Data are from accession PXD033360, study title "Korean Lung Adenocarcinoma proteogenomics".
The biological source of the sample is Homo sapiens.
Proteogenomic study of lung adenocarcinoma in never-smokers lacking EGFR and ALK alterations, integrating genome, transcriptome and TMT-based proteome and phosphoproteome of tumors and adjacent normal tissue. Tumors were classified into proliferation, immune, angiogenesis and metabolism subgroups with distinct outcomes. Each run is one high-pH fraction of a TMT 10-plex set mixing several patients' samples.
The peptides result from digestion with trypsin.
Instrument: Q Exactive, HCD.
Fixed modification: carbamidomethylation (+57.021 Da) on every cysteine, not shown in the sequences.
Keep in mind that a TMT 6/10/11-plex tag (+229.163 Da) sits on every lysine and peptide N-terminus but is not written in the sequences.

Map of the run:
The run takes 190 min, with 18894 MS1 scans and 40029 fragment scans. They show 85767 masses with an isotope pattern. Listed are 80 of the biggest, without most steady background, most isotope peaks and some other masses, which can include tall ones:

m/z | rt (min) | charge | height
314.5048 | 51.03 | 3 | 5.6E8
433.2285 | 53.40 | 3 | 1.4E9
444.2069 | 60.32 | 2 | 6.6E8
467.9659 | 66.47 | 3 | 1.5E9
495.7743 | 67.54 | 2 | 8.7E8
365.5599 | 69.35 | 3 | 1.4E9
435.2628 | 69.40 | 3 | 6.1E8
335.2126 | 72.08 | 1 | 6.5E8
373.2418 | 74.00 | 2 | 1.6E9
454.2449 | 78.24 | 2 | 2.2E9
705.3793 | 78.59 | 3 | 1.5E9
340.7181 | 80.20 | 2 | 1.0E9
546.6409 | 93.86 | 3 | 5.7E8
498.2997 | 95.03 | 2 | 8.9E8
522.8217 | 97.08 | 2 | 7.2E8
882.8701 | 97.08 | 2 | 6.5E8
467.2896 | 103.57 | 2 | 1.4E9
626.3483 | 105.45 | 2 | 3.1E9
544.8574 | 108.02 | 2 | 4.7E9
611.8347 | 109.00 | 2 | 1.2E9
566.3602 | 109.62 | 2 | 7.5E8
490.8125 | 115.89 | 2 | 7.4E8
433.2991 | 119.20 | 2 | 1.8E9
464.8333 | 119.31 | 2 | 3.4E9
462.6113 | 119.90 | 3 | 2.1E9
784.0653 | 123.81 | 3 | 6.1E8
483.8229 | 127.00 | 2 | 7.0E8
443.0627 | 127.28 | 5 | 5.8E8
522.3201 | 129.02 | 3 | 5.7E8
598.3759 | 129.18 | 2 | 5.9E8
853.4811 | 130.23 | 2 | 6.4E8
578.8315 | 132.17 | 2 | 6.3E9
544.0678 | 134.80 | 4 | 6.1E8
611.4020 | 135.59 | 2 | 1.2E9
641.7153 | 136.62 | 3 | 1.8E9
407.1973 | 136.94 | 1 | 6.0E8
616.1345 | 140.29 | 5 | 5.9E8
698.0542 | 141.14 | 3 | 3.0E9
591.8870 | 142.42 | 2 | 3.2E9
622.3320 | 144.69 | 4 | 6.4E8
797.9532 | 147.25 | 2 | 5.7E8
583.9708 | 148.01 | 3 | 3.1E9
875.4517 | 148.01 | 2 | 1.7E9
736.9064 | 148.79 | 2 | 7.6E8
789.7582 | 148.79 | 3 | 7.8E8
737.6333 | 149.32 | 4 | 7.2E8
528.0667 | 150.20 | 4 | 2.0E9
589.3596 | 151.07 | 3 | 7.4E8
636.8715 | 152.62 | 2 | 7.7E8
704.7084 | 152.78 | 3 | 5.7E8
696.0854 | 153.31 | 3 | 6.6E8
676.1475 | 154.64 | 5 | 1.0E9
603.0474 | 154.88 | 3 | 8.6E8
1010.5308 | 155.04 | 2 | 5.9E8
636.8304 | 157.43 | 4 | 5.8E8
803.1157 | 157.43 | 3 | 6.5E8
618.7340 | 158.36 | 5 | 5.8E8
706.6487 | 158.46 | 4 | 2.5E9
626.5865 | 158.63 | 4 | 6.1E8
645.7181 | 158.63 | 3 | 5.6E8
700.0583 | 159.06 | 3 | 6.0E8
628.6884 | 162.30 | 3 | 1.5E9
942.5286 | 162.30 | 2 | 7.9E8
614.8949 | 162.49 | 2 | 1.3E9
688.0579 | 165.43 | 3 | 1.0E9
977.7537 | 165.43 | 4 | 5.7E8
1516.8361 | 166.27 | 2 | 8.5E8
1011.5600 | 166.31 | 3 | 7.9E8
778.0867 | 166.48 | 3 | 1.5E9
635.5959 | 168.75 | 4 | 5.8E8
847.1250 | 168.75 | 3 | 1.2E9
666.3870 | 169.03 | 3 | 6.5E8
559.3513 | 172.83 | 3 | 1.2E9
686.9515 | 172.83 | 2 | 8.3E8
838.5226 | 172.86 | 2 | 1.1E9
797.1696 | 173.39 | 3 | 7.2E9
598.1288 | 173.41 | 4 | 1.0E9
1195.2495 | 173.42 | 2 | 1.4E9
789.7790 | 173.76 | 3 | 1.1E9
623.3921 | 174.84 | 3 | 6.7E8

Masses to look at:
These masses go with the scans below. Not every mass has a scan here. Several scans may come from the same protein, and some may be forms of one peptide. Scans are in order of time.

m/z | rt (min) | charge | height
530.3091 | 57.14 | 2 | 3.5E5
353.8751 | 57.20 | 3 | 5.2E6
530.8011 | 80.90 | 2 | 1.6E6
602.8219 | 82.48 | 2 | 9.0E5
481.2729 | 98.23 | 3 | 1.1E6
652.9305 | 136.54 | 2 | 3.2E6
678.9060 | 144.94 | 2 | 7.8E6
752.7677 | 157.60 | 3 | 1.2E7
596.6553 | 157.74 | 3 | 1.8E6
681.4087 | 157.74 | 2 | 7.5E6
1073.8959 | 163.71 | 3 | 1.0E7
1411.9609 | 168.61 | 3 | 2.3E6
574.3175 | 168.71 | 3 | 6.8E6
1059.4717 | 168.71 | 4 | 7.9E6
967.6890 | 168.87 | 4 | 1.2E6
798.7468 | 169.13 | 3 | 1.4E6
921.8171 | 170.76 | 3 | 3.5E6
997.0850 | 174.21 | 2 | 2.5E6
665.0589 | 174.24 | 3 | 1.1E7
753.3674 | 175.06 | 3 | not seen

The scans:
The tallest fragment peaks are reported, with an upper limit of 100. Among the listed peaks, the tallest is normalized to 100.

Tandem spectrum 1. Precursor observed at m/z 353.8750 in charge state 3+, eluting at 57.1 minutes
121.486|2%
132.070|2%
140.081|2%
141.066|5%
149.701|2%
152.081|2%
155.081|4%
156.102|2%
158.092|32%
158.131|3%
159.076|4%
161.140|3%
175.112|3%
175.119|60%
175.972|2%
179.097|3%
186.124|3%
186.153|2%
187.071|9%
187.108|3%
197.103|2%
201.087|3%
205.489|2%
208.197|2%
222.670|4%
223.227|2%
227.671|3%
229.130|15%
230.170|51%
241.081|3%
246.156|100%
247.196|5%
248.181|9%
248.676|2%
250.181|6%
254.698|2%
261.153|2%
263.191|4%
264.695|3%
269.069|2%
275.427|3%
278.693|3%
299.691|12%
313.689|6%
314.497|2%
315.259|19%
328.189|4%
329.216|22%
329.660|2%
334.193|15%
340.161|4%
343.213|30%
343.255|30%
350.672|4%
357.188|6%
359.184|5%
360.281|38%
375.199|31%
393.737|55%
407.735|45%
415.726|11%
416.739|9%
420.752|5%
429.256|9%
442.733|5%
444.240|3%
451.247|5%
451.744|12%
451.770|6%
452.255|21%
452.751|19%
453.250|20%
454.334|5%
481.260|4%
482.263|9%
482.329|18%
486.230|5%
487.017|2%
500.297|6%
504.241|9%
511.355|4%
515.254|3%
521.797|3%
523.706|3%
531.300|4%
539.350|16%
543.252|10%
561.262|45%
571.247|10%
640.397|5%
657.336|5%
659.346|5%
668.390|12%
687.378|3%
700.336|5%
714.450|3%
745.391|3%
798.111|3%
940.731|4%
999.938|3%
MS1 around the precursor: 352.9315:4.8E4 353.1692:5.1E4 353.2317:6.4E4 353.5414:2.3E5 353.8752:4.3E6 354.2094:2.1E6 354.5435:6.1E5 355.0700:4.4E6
What it could be: {"LRGEEAR": "99%"}
From: Vacuolar protein sorting-associated protein 52 homolog (VPS52, Q8N1B4) (or a close relative)
Fragment assignments:
* 246.16 = y2
* 175.12 = y1
* 230.17 = cleaved tag
* 561.26 = y5
* 407.74 = b5++
* 158.09 = y1-NH3
* 375.20 = y3
* 343.21 = b4++
* 343.26 = b1
* 315.26 = a1
* 482.33 = b2-NH3
* 539.35 = b3-NH3
* 229.13 = y2-NH3
* 668.39 = b4-NH3
* 543.25 = y5-H2O
* 504.24 = y4
* 187.07 = internal GE
* 357.19 = y3-H2O
* 250.18 = b2++
* 486.23 = y4-H2O
* 359.18 = y6++
* 700.34 = y6-NH3
* 159.08 = internal GE-CO
* 350.67 = y6-NH3++
* 201.09 = internal EA
* 179.10 = y3-H2O++
* 278.69 = b3++

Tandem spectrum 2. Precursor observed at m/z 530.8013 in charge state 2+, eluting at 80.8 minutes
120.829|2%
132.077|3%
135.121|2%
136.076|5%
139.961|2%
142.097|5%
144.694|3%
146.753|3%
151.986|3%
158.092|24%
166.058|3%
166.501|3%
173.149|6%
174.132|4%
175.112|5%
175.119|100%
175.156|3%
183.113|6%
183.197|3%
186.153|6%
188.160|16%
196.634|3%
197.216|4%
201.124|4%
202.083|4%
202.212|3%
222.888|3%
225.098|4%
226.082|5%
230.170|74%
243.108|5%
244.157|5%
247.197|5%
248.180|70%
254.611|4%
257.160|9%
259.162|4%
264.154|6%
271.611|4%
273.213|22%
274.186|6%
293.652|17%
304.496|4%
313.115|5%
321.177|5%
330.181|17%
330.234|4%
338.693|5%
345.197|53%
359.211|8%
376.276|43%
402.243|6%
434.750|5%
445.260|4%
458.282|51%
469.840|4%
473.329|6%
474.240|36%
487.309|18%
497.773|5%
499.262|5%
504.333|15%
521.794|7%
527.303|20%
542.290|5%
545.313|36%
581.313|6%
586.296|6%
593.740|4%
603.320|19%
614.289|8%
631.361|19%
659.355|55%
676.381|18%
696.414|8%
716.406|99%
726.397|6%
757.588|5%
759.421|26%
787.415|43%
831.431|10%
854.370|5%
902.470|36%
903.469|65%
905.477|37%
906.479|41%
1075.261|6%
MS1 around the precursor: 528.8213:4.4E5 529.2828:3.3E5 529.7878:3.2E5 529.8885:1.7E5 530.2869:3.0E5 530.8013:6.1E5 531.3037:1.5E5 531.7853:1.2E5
What it could be: {"DLSNQVR": "99%"}
From: Mitogen-activated protein kinase kinase kinase 5 (MAP3K5, Q99683) (or a close relative)
Fragment assignments:
* 175.12 = y1
* 716.41 = y6
* 230.17 = cleaved tag
* 659.36 = b4
* 345.20 = b1
* 458.28 = b2
* 787.42 = b5
* 545.31 = b3
* 759.42 = a5
* 158.09 = y1-NH3
* 527.30 = b3-H2O
* 631.36 = a4
* 603.32 = y5
* 293.65 = y5-NH3++
* 257.16 = y2-NH3
* 521.79 = precursor-H2O++
* 274.19 = y2
* 402.24 = y3
* 183.11 = internal LS-H2O
* 586.30 = y5-NH3
* 499.26 = y4-NH3
* 243.11 = internal NQ
* 201.12 = internal LS
* 202.08 = internal SN

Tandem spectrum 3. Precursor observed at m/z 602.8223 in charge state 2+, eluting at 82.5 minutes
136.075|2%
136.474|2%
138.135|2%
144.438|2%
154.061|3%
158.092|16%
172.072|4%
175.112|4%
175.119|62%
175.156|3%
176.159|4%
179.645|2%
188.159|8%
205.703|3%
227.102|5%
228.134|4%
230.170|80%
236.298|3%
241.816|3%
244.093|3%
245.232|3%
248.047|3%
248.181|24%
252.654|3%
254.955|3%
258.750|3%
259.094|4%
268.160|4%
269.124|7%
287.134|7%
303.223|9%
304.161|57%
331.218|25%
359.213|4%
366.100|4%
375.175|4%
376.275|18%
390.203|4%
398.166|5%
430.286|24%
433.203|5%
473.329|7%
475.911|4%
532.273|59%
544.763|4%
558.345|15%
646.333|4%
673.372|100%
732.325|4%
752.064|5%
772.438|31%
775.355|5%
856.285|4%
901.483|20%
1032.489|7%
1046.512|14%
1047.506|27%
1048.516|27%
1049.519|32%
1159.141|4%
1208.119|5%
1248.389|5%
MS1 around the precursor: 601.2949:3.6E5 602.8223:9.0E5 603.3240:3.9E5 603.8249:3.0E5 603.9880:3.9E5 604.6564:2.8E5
What it could be: {"TVQDVEER": "99%"}
From: Son of sevenless homolog 2 (SOS2, Q07890)
Fragment assignments:
* 673.37 = b4
* 230.17 = cleaved tag
* 175.12 = y1
* 532.27 = y4
* 304.16 = y2
* 772.44 = b5
* 331.22 = b1
* 430.29 = b2
* 901.48 = b6
* 158.09 = y1-NH3
* 558.35 = b3
* 303.22 = a1
* 287.13 = y2-NH3
* 775.36 = y6
* 433.20 = y3
* 228.13 = internal VQ
* 259.09 = internal EE
* 244.09 = internal QD

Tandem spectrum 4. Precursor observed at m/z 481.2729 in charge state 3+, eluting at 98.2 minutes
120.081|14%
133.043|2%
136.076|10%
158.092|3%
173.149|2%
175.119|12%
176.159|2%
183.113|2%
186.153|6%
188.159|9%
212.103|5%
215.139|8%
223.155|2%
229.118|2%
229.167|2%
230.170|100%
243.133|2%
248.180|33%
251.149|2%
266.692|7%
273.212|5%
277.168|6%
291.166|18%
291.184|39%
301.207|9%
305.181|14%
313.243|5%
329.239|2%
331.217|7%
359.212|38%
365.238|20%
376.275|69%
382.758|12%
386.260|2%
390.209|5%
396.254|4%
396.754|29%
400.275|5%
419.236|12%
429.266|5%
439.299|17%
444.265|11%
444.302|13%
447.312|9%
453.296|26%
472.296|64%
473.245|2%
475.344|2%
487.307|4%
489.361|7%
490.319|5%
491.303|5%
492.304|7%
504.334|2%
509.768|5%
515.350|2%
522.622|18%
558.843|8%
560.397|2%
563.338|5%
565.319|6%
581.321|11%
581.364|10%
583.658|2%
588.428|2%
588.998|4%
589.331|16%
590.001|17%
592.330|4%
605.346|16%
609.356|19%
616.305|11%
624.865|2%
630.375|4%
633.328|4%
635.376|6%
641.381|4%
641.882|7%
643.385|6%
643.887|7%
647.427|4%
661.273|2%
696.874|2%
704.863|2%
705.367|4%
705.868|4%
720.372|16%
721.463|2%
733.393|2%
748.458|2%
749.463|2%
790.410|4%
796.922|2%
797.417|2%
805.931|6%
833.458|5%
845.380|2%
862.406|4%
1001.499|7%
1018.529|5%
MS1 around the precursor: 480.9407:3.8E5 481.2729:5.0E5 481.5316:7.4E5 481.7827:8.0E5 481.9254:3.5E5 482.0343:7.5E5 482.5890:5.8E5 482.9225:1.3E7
What it could be: {"ELHLDNN(deam)K": "70%", "ELHLDN(deam)NK": "25%"}
The site of the modification is ambiguous.
From: Biglycan (BGN, P21810) (or a close relative)
Fragment assignments, taking the likeliest candidate:
* 230.17 = cleaved tag
* 376.28 = y1
* 472.30 = b2
* 359.21 = b1
* 609.36 = b3
* 720.37 = y4
* 605.35 = y3
* 305.18 = b3++
* 444.30 = a2
* 419.24 = b5++
* 581.36 = a3
* 331.22 = a1
* 491.30 = y2
* 833.46 = y5

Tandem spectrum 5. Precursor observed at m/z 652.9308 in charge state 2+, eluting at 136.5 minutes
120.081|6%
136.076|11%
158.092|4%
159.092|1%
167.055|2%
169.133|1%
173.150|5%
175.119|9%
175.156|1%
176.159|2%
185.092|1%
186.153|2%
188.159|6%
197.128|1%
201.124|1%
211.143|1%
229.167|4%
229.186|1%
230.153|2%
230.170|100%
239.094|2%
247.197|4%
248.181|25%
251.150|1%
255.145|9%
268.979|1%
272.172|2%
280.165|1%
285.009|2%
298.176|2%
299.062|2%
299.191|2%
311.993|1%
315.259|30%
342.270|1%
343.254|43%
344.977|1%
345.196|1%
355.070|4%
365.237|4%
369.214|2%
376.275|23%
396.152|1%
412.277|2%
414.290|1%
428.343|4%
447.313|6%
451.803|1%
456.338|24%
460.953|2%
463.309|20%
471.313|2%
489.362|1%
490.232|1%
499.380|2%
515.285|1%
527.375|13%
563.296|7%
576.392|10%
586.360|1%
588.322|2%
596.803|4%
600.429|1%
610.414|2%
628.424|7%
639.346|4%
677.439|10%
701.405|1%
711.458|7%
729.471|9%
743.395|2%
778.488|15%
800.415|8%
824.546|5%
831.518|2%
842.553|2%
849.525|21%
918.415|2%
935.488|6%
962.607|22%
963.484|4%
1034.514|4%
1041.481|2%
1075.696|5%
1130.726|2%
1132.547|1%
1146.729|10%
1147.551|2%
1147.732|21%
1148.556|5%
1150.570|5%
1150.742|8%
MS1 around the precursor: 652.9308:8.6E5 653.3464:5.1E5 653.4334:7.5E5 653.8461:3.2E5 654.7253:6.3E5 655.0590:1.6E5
What it could be: {"IIATTLSK": "99%"}
From: Mitogen-activated protein kinase kinase kinase 5 (MAP3K5, Q99683)
Fragment assignments:
* 230.17 = cleaved tag
* 343.25 = b1
* 315.26 = a1
* 456.34 = b2
* 376.28 = y1
* 962.61 = y7
* 849.53 = y6
* 463.31 = y2
* 778.49 = y5
* 527.38 = b3
* 576.39 = y3
* 677.44 = y4
* 729.47 = b5
* 711.46 = b5-H2O
* 628.42 = b4
* 824.55 = b6-H2O
* 428.34 = a2
* 842.55 = b6
* 831.52 = y6-H2O
* 499.38 = a3
* 610.41 = b4-H2O
* 600.43 = a4
* 201.12 = internal LS

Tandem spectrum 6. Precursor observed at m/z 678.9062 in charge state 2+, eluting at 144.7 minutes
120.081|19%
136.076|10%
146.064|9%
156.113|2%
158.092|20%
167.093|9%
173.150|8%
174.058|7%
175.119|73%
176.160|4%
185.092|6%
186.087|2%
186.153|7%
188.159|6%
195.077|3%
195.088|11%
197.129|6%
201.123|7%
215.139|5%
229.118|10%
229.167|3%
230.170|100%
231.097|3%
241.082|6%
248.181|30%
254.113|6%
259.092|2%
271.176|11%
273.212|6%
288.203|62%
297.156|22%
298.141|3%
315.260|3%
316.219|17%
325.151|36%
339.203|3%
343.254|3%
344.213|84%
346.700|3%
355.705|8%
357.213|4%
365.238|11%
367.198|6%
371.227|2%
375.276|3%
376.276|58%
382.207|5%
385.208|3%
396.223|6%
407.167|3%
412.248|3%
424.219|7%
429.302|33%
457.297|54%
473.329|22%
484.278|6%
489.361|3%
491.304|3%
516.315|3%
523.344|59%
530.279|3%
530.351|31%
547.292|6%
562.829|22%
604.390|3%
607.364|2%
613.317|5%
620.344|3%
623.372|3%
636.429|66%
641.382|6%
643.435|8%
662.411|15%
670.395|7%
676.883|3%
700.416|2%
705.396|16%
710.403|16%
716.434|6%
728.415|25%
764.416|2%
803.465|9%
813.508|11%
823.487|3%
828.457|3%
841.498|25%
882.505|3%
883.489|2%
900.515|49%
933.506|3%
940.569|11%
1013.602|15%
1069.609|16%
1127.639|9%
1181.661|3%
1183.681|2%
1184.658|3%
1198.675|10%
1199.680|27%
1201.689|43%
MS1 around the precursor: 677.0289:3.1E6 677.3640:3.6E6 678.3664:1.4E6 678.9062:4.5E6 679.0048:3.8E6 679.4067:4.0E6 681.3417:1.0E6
What it could be: {"NLPSSLVELR": "99%"}
From: Biglycan (BGN, P21810)
Fragment assignments:
* 230.17 = cleaved tag
* 344.21 = b1
* 175.12 = y1
* 288.20 = y2
* 457.30 = b2
* 900.52 = y8
* 429.30 = a2
* 728.42 = b5
* 841.50 = b6
* 158.09 = y1-NH3
* 316.22 = a1
* 1069.61 = b8
* 710.40 = b5-H2O
* 1013.60 = y9
* 271.18 = y2-NH3
* 940.57 = b7
* 813.51 = a6
* 803.47 = y7
* 670.40 = precursor-NH3++
* 641.38 = b4
* 484.28 = internal PSSLV
* 716.43 = y6
* 613.32 = internal PSSLVE
* 385.21 = internal LPSS
* 516.32 = y4
* 823.49 = b6-H2O
* 882.51 = y8-H2O
* 623.37 = b4-H2O
* 700.42 = a5
* 883.49 = y8-NH3

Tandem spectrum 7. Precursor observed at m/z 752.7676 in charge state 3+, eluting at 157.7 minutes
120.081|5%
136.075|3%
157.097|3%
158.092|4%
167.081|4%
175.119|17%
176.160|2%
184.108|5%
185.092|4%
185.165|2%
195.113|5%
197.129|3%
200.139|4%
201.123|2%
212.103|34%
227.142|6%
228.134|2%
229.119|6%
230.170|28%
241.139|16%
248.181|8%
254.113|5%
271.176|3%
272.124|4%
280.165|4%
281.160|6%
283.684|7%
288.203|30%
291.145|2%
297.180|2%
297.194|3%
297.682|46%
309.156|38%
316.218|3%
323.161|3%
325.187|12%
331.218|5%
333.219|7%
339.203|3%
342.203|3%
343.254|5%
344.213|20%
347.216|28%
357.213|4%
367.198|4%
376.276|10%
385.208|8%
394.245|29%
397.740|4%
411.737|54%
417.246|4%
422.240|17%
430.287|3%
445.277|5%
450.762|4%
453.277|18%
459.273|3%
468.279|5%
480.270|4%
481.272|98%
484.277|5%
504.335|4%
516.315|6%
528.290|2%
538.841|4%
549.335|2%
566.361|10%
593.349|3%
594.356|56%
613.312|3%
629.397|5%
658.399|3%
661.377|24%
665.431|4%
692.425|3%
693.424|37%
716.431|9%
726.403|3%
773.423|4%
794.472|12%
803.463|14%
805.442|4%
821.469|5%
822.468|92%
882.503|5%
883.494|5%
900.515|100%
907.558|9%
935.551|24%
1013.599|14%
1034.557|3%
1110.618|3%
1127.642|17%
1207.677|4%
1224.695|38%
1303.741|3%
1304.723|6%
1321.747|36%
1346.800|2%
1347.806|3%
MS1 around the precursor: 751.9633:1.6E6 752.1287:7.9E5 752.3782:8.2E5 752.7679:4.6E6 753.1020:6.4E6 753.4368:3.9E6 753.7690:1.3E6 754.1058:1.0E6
Relative to scan 6, the neutral mass is about 899.48 Da heavier. The peaks in common include scan 6's b1, y1, y2, y4, y6, y7, y8 and y9.
What it could be: {"NHLVEIPPNLPSSLVELR": "99%"}
From: Biglycan (BGN, P21810)
Fragment assignments:
* 900.52 = y8
* 481.27 = b2
* 822.47 = b5
* 594.36 = b3
* 411.74 = b5++
* 297.68 = b3++
* 309.16 = internal PPN
* 1224.70 = y11
* 693.42 = b4
* 1321.75 = y12
* 212.10 = internal PN
* 288.20 = y2
* 347.22 = b4++
* 230.17 = cleaved tag
* 661.38 = y12++
* 935.55 = b6
* 344.21 = b1
* 453.28 = a2
* 175.12 = y1
* 422.24 = internal IPPN
* 1127.64 = y10
* 241.14 = b2++
* 803.46 = y7
* 1013.60 = y9
* 794.47 = a5
* 325.19 = internal PNL
* 566.36 = a3
* 716.43 = y6
* 907.56 = a6
* 385.21 = internal LPSS
* 516.32 = y4
* 229.12 = internal VE
* 1304.72 = y12-NH3
* 184.11 = internal PN-CO
* 484.28 = internal PSSLV
* 882.50 = y8-H2O
* 254.11 = internal PSS-H2O
* 883.49 = y8-NH3
* 629.40 = y5
* 468.28 = b6++
* 195.11 = internal PP
* 805.44 = b5-NH3
* 272.12 = internal PSS
* 200.14 = internal NL-CO
* 1207.68 = y11-NH3
* 167.08 = internal PS-H2O
* 158.09 = y1-NH3
* 665.43 = a4
* 450.76 = y8++
* 185.09 = internal PS
* 417.25 = y3
* 1110.62 = y10-NH3
* 271.18 = y2-NH3
* 316.22 = a1
* 459.27 = b6-H2O++
* 1303.74 = y12-H2O
* 342.20 = internal LVE
* 157.10 = internal PS-CO
* 201.12 = internal SL
* 228.13 = internal NL

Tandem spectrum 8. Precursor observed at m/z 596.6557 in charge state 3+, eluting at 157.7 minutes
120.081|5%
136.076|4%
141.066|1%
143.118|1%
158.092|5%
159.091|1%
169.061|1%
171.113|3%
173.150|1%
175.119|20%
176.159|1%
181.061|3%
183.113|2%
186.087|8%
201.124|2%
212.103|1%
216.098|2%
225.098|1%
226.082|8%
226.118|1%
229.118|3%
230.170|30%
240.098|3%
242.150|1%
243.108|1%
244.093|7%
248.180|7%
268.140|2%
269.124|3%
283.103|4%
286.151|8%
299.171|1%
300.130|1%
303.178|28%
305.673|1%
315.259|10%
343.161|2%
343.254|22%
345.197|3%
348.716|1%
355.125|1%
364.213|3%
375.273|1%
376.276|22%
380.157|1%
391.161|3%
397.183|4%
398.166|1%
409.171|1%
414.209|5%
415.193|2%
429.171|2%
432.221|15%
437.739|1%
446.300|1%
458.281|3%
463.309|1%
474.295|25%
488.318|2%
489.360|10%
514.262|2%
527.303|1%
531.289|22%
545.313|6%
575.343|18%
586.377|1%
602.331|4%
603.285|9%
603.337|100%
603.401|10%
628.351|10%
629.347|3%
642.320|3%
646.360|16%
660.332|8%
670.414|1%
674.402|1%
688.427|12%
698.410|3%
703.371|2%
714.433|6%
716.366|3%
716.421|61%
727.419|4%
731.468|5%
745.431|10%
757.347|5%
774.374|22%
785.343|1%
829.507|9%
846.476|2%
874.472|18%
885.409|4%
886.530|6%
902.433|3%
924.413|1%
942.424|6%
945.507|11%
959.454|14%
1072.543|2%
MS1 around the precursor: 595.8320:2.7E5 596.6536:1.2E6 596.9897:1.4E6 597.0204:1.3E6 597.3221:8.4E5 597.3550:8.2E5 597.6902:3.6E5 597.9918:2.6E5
What it could be: {"IMELLGQNEVEQR": "99%"}
From: Uridine-cytidine kinase 1 (UCK1, Q9HA47)
Fragment assignments:
* 603.34 = b3
* 716.42 = b4
* 230.17 = cleaved tag
* 303.18 = y2
* 474.30 = b2
* 531.29 = y4
* 774.37 = y6
* 343.25 = b1
* 175.12 = y1
* 575.34 = a3
* 432.22 = y3
* 959.45 = y8
* 688.43 = a4
* 315.26 = a1
* 829.51 = b5
* 226.08 = internal NE-H2O
* 186.09 = internal GQ
* 660.33 = y5
* 286.15 = y2-NH3
* 244.09 = internal NE
* 886.53 = b6
* 942.42 = y8-NH3
* 414.21 = y3-H2O
* 757.35 = y6-NH3
* 158.09 = y1-NH3
* 885.41 = y7-NH3
* 642.32 = y5-H2O
* 698.41 = b4-H2O
* 229.12 = internal EV
* 902.43 = y7
* 171.11 = internal LG
* 201.12 = internal EV-CO
* 514.26 = y4-NH3
* 1072.54 = y9
* 343.16 = internal NEV
* 216.10 = internal NE-CO
* 415.19 = y3-NH3
* 429.17 = internal GQNE
* 300.13 = internal GQN
* 243.11 = internal QN
* 446.30 = a2
* 143.12 = internal LG-CO
* 299.17 = internal LGQ

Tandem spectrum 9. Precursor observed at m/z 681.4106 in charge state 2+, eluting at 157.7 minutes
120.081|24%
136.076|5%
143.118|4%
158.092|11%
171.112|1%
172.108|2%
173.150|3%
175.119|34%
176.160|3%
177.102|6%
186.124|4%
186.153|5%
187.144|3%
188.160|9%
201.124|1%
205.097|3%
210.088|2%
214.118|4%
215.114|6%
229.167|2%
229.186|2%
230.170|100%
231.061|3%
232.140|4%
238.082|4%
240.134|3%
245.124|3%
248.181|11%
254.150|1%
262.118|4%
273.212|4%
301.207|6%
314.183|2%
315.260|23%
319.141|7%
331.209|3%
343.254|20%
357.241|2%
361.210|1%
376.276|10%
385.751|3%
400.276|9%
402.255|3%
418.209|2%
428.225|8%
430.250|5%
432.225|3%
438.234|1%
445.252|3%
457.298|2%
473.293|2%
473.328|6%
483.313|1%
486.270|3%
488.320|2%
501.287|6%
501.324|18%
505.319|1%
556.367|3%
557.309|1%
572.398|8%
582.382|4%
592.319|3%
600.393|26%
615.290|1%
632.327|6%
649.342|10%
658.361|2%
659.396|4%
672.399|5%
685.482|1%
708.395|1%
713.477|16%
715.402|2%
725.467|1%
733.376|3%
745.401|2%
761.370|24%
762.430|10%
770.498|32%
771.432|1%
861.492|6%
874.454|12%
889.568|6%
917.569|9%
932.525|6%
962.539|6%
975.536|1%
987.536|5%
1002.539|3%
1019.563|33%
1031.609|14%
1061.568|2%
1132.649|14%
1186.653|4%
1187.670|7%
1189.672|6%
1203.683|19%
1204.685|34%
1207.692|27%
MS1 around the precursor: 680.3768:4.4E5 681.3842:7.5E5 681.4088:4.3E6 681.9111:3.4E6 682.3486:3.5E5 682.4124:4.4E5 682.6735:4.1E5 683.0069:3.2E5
What it could be: {"IGTVLGFNVGR": "99%"}
From: WD repeat and FYVE domain-containing protein 3 (WDFY3, Q8IZQ1)
Fragment assignments:
* 230.17 = cleaved tag
* 175.12 = y1
* 1019.56 = y10
* 770.50 = b6
* 600.39 = b4
* 120.08 = F immonium
* 315.26 = a1
* 343.25 = b1
* 501.32 = b3
* 713.48 = b5
* 1031.61 = b8
* 158.09 = y1-NH3
* 762.43 = y7
* 649.34 = y6
* 400.28 = b2
* 917.57 = b7
* 428.23 = y4-NH3
* 572.40 = a4
* 319.14 = internal GFN
* 889.57 = a7
* 861.49 = y8
* 473.33 = a3
* 215.11 = y2-NH3
* 962.54 = y9
* 177.10 = internal GF-CO
* 672.40 = precursor-H2O++
* 262.12 = internal FN
* 186.12 = internal NV-CO
* 143.12 = internal LG-CO
* 232.14 = y2
* 214.12 = internal NV
* 582.38 = b4-H2O
* 432.23 = internal LGFN
* 331.21 = y3
* 205.10 = internal GF
* 1002.54 = y10-NH3
* 445.25 = y4
* 592.32 = y5
* 418.21 = internal GFNV
* 314.18 = y3-NH3
* 745.40 = y7-NH3
* 685.48 = a5
* 201.12 = internal TV
* 483.31 = b3-H2O
* 171.11 = internal LG

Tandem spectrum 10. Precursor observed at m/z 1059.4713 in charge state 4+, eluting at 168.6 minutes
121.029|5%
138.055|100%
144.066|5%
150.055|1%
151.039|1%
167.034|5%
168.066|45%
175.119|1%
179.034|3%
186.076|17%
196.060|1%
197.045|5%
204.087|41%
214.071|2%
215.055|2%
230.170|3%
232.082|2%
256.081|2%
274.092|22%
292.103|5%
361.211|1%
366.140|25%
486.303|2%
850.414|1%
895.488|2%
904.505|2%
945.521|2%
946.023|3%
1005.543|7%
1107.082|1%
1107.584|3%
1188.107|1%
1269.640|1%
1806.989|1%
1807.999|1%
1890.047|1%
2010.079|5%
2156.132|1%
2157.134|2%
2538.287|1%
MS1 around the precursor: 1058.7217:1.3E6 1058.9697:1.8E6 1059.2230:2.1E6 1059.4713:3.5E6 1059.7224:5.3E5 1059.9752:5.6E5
What it could be: {"MIENGSLSFLPTLR, glycosylated (about 2426 Da of glycan, composition uncertain), taking the precursor as the M+2 isotope peak": "90%"}
From: Biglycan (BGN, P21810)
Fragment assignments:
* 138.06 = HexNAc fragment oxonium
* 168.07 = HexNAc-2H2O oxonium
* 204.09 = HexNAc oxonium
* 366.14 = HexHexNAc oxonium
* 186.08 = HexNAc-H2O oxonium
* 1005.54 = Y1++
* 144.07 = HexNAc fragment oxonium
* 2010.08 = Y1
* 230.17 = cleaved tag
* 1107.58 = Y2++ isotope
* 2157.13 = Y1+Fuc isotope
* 486.30 = y4
* 1808.00 = Y0 isotope
* 1107.08 = Y2++
* 1188.11 = Y3++
* 175.12 = y1
* 2156.13 = Y1+Fuc
* 361.21 = b1
* 1806.99 = Y0

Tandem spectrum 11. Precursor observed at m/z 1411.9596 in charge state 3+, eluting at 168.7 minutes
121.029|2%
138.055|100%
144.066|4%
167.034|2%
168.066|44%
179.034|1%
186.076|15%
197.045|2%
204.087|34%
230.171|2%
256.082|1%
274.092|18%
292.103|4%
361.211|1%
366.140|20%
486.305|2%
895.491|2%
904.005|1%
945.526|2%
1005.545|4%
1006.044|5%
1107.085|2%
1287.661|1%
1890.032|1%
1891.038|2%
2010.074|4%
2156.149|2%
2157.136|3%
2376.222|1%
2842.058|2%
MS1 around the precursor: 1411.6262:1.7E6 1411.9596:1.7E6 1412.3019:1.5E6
What it could be: unknown

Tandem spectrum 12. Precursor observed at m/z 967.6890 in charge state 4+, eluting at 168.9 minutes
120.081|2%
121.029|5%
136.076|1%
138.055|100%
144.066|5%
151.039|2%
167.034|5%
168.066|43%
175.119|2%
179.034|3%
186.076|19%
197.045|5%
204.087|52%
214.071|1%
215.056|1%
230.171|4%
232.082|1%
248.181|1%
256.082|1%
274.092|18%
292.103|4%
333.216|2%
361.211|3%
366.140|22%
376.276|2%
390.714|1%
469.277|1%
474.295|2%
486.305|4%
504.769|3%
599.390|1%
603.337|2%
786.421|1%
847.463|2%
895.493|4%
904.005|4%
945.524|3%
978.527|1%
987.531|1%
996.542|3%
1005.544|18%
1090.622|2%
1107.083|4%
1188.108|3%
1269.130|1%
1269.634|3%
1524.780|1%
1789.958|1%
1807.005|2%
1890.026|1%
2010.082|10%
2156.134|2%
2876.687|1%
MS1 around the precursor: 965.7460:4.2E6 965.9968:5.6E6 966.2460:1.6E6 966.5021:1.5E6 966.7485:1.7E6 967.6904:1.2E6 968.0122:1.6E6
What it could be: {"MIEN(HexNAc4Hex5Fuc1NeuAc1)GSLSFLPTLR at M+1": "90%"}
From: Biglycan (BGN, P21810)
Fragment assignments:
* 138.06 = HexNAc fragment oxonium
* 204.09 = HexNAc oxonium
* 168.07 = HexNAc-2H2O oxonium
* 366.14 = HexHexNAc oxonium
* 186.08 = HexNAc-H2O oxonium
* 274.09 = NeuAc-H2O oxonium
* 1005.54 = Y1++
* 2010.08 = Y1
* 144.07 = HexNAc fragment oxonium
* 1107.08 = Y2++
* 292.10 = NeuAc oxonium
* 486.31 = y4
* 230.17 = cleaved tag
* 904.01 = Y0++
* 361.21 = b1
* 1188.11 = Y3++
* 1269.63 = Y4++ isotope
* 2156.13 = Y1+Fuc
* 474.30 = b2
* 1807.01 = Y0
* 603.34 = b3
* 175.12 = y1
* 120.08 = F immonium
* 333.22 = a1
* 1090.62 = y10
* 469.28 = y4-NH3
* 599.39 = y5
* 1269.13 = Y4++

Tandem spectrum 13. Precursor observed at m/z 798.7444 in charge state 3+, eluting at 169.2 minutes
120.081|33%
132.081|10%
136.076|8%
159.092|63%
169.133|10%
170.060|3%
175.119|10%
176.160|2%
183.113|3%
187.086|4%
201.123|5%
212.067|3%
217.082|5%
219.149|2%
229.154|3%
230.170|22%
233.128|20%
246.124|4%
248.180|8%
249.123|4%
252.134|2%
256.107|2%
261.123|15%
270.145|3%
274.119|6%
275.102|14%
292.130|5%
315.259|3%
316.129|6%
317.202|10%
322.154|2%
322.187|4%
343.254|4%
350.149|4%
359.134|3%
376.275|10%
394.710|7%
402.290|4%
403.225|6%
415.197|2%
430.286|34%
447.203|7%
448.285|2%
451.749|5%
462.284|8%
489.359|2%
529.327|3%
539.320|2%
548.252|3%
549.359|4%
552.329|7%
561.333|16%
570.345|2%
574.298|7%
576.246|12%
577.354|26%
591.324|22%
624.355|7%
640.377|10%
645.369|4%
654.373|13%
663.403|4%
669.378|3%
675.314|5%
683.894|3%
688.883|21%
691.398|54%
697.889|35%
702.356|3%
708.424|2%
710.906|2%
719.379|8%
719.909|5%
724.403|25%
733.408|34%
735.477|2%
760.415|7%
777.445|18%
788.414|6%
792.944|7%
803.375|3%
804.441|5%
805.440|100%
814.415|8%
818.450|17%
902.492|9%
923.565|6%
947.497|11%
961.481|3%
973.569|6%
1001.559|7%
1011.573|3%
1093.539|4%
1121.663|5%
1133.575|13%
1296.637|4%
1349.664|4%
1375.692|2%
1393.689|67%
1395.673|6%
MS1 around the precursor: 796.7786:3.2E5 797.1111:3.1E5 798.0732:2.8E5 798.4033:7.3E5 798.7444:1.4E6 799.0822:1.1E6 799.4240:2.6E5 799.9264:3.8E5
What it could be: {"SLFNNPVPYWEVQPATFR": "90%"}
From: Biglycan (BGN, P21810)
Fragment assignments:
* 805.44 = b5
* 1393.69 = y11
* 159.09 = W immonium
* 691.40 = b4
* 430.29 = b2
* 120.08 = F immonium
* 577.35 = b3
* 591.32 = y5
* 230.17 = cleaved tag
* 233.13 = internal PY-CO
* 777.45 = a5
* 818.45 = y7
* 261.12 = internal PY
* 1133.58 = y9
* 576.25 = internal PYWE
* 947.50 = y8
* 317.20 = b1
* 175.12 = y1
* 902.49 = b6
* 719.38 = y6
* 136.08 = Y immonium
* 447.20 = internal PYW
* 1001.56 = b7
* 574.30 = y5-NH3
* 973.57 = a7
* 316.13 = internal WE
* 788.41 = b5-NH3
* 675.31 = internal PYWEV
* 663.40 = a4
* 549.36 = a3
* 402.29 = a2
* 322.19 = y2
* 249.12 = internal TF
* 1296.64 = y10
* 350.15 = internal YW
* 270.15 = internal PAT
* 803.38 = internal PYWEVQ
* 702.36 = y6-NH3
* 322.15 = internal YW-CO
* 252.13 = internal PAT-H2O
* 415.20 = internal WEV

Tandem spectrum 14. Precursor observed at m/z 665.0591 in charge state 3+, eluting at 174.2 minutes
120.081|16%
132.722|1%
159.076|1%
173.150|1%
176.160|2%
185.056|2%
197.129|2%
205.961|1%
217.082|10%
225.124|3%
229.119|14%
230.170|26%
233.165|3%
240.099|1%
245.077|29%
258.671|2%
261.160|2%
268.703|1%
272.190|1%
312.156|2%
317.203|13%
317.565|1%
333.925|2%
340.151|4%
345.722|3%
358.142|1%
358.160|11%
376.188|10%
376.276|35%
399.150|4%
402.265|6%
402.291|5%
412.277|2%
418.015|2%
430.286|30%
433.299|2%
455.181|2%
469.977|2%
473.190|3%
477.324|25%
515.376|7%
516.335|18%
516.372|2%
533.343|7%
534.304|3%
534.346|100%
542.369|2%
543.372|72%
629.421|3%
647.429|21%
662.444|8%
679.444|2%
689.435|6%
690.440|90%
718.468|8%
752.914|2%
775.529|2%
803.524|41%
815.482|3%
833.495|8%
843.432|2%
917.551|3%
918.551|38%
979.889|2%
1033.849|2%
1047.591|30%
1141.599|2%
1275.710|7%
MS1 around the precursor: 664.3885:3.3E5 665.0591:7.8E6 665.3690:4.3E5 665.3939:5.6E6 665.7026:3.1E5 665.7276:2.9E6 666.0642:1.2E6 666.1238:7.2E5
What it could be: {"SIIFIDELDAIGTK": "99%"}
From: 26S proteasome regulatory subunit 6A (PSMC3, P17980)
Fragment assignments:
* 534.35 = y3
* 690.44 = b4
* 543.37 = b3
* 803.52 = b5
* 918.55 = b6
* 376.28 = y1
* 430.29 = b2
* 1047.59 = b7
* 245.08 = internal DE
* 230.17 = cleaved tag
* 477.32 = y2
* 647.43 = y4
* 516.34 = y3-H2O
* 120.08 = F immonium
* 229.12 = internal ID
* 317.20 = b1
* 358.16 = internal IDE
* 376.19 = internal FID
* 217.08 = internal DE-CO
* 718.47 = y5
* 662.44 = a4
* 833.50 = y6
* 515.38 = a3
* 1275.71 = b9
* 402.29 = a2
* 340.15 = internal IDE-H2O
* 815.48 = y6-H2O
* 233.17 = internal IF-CO
* 473.19 = internal DELD
* 629.42 = y4-H2O
* 775.53 = a5
* 412.28 = b2-H2O
* 261.16 = internal IF
* 258.67 = y3-H2O++
* 159.08 = internal GT

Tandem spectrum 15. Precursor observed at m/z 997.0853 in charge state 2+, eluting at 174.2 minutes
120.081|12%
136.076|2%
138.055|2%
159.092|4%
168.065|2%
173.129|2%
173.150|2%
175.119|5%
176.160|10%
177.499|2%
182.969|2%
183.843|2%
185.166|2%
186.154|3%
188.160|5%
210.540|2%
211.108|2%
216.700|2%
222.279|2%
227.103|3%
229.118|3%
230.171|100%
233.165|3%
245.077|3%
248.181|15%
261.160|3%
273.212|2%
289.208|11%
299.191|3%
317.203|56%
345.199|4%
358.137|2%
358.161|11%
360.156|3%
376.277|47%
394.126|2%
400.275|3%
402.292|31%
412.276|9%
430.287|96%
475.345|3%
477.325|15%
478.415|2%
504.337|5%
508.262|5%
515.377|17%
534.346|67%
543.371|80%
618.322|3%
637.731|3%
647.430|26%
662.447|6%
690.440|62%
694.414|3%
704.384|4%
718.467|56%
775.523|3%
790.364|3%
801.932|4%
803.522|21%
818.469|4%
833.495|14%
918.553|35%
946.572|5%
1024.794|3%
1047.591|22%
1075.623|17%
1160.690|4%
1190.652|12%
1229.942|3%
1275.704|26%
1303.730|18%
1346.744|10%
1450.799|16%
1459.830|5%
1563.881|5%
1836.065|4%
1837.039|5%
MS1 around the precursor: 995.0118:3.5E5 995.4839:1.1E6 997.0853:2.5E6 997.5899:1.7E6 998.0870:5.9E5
The same neutral mass as scan 14, at another charge and at about the same time. Shared peaks include scan 14's b7, b9, y1, y2, y3, y4, y5 and y6.
What it could be: {"SIIFIDELDAIGTK": "99%"}
From: 26S proteasome regulatory subunit 6A (PSMC3, P17980)
Fragment assignments:
* 230.17 = cleaved tag
* 430.29 = b2
* 543.37 = b3
* 534.35 = y3
* 690.44 = b4
* 317.20 = b1
* 718.47 = y5
* 376.28 = y1
* 918.55 = b6
* 402.29 = a2
* 647.43 = y4
* 1275.70 = b9
* 1047.59 = b7
* 803.52 = b5
* 1303.73 = y10
* 515.38 = a3
* 1075.62 = y8
* 1450.80 = y11
* 477.33 = y2
* 833.50 = y6
* 1190.65 = y9
* 120.08 = F immonium
* 358.16 = internal IDE
* 289.21 = a1
* 1346.74 = b10
* 412.28 = b2-H2O
* 662.45 = a4
* 1459.83 = b11
* 1563.88 = y12
* 946.57 = y7
* 245.08 = internal DE
* 229.12 = internal ID
* 233.17 = internal IF-CO
* 261.16 = internal IF

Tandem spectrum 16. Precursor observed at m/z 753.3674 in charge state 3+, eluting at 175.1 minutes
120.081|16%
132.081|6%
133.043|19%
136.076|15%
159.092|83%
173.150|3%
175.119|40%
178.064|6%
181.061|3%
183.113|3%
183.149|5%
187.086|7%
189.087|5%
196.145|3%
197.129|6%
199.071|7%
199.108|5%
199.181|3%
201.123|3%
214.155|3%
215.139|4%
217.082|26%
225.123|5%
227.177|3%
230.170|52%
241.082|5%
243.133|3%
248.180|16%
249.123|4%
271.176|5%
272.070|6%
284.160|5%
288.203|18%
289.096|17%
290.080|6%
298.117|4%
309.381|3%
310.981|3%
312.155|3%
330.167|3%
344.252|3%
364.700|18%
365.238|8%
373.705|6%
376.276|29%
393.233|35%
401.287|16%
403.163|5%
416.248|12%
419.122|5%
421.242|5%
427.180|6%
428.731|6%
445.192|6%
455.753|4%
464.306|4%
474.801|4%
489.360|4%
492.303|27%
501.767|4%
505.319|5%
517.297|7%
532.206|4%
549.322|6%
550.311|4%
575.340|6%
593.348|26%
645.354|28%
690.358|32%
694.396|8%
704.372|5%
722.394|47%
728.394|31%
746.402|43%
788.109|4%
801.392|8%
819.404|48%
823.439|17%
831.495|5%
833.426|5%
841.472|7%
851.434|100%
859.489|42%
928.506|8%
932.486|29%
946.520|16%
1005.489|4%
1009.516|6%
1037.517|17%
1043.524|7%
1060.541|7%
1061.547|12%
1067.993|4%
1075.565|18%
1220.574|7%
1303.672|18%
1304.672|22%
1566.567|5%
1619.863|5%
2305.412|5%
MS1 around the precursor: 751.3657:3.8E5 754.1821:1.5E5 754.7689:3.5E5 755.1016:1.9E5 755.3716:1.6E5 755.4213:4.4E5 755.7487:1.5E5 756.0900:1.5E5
What it could be: {"YVTEEWCQIECELLR at M+1": "99%"}
From: WD repeat and FYVE domain-containing protein 3 (WDFY3, Q8IZQ1)
Fragment assignments:
* 851.43 = b5
* 159.09 = W immonium
* 230.17 = cleaved tag
* 819.40 = y6
* 722.39 = b4
* 175.12 = y1
* 393.23 = b1
* 690.36 = y5
* 932.49 = y7
* 492.30 = b2
* 593.35 = b3
* 133.04 = C(cam) immonium
* 288.20 = y2
* 1037.52 = b6
* 289.10 = internal CQ
* 823.44 = a5
* 401.29 = y3
* 136.08 = Y immonium
* 1061.55 = y8 isotope
* 365.24 = a1
* 694.40 = a4
* 801.39 = y6-H2O
* 1043.52 = y8-NH3
* 1220.57 = y9
* 1060.54 = y8
* 290.08 = internal EC
* 1009.52 = a6
* 272.07 = internal EC-H2O
* 575.34 = b3-H2O
* 225.12 = internal IE-H2O
* 833.43 = b5-H2O
* 419.12 = internal ECE
* 704.37 = b4-H2O
* 403.16 = internal IEC
* 271.18 = y2-NH3
* 532.21 = internal IECE
* 464.31 = a2
* 215.14 = internal IE-CO
* 243.13 = internal IE
* 201.12 = internal VT
* 312.16 = internal VTE-H2O
* 330.17 = internal VTE
* 183.11 = internal VT-H2O
* 199.18 = internal LL-CO
* 227.18 = internal LL

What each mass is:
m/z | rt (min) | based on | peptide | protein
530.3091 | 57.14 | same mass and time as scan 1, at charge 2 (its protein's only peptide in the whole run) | LRGEEAR | VPS52 (or a close relative) (rests on one peptide)
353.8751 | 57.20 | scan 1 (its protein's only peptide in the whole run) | LRGEEAR | VPS52 (or a close relative) (rests on one peptide)
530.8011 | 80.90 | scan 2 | DLSNQVR | MAP3K5 (or a close relative)
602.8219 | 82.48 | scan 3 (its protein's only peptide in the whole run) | TVQDVEER | SOS2 (rests on one peptide)
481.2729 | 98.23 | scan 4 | ELHLDNN(deam)K (site uncertain) | BGN (or a close relative)
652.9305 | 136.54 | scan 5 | IIATTLSK | MAP3K5
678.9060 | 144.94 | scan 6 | NLPSSLVELR | BGN
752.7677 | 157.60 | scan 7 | NHLVEIPPNLPSSLVELR | BGN
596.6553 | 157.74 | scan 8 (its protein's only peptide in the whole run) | IMELLGQNEVEQR | UCK1 (rests on one peptide)
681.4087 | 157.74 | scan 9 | IGTVLGFNVGR | WDFY3
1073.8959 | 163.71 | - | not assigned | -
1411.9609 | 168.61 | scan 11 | not assigned | -
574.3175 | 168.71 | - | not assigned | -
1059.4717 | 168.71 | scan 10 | MIENGSLSFLPTLR with an N-glycan of about 2426 Da, composition not settled, taking the precursor as the M+2 isotope peak | BGN
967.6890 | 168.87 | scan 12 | MIEN(HexNAc4Hex5Fuc1NeuAc1)GSLSFLPTLR at M+1 | BGN
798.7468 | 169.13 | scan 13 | SLFNNPVPYWEVQPATFR | BGN
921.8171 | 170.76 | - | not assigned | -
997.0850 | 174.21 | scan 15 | SIIFIDELDAIGTK | PSMC3
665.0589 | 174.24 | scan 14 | SIIFIDELDAIGTK | PSMC3
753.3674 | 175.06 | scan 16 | YVTEEWCQIECELLR at M+1 | WDFY3

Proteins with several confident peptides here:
- Scans 2 and 5: 2 peptides of Mitogen-activated protein kinase kinase kinase 5 (MAP3K5, Q99683). These scans cover residues 699-705 and 1105-1112 of its 1374 residues. 1 of the peptides could also come from a close relative.
- Scans 4, 6, 7, 10, 12 and 13: 5 peptides of Biglycan (BGN, P21810). These scans cover residues 148-165, 267-288 and 336-353 of its 368 residues. 1 of the peptides could also come from a close relative.
- Scans 9 and 16: 2 peptides of WD repeat and FYVE domain-containing protein 3 (WDFY3, Q8IZQ1). These scans cover residues 1725-1735 and 2339-2353 of its 3526 residues.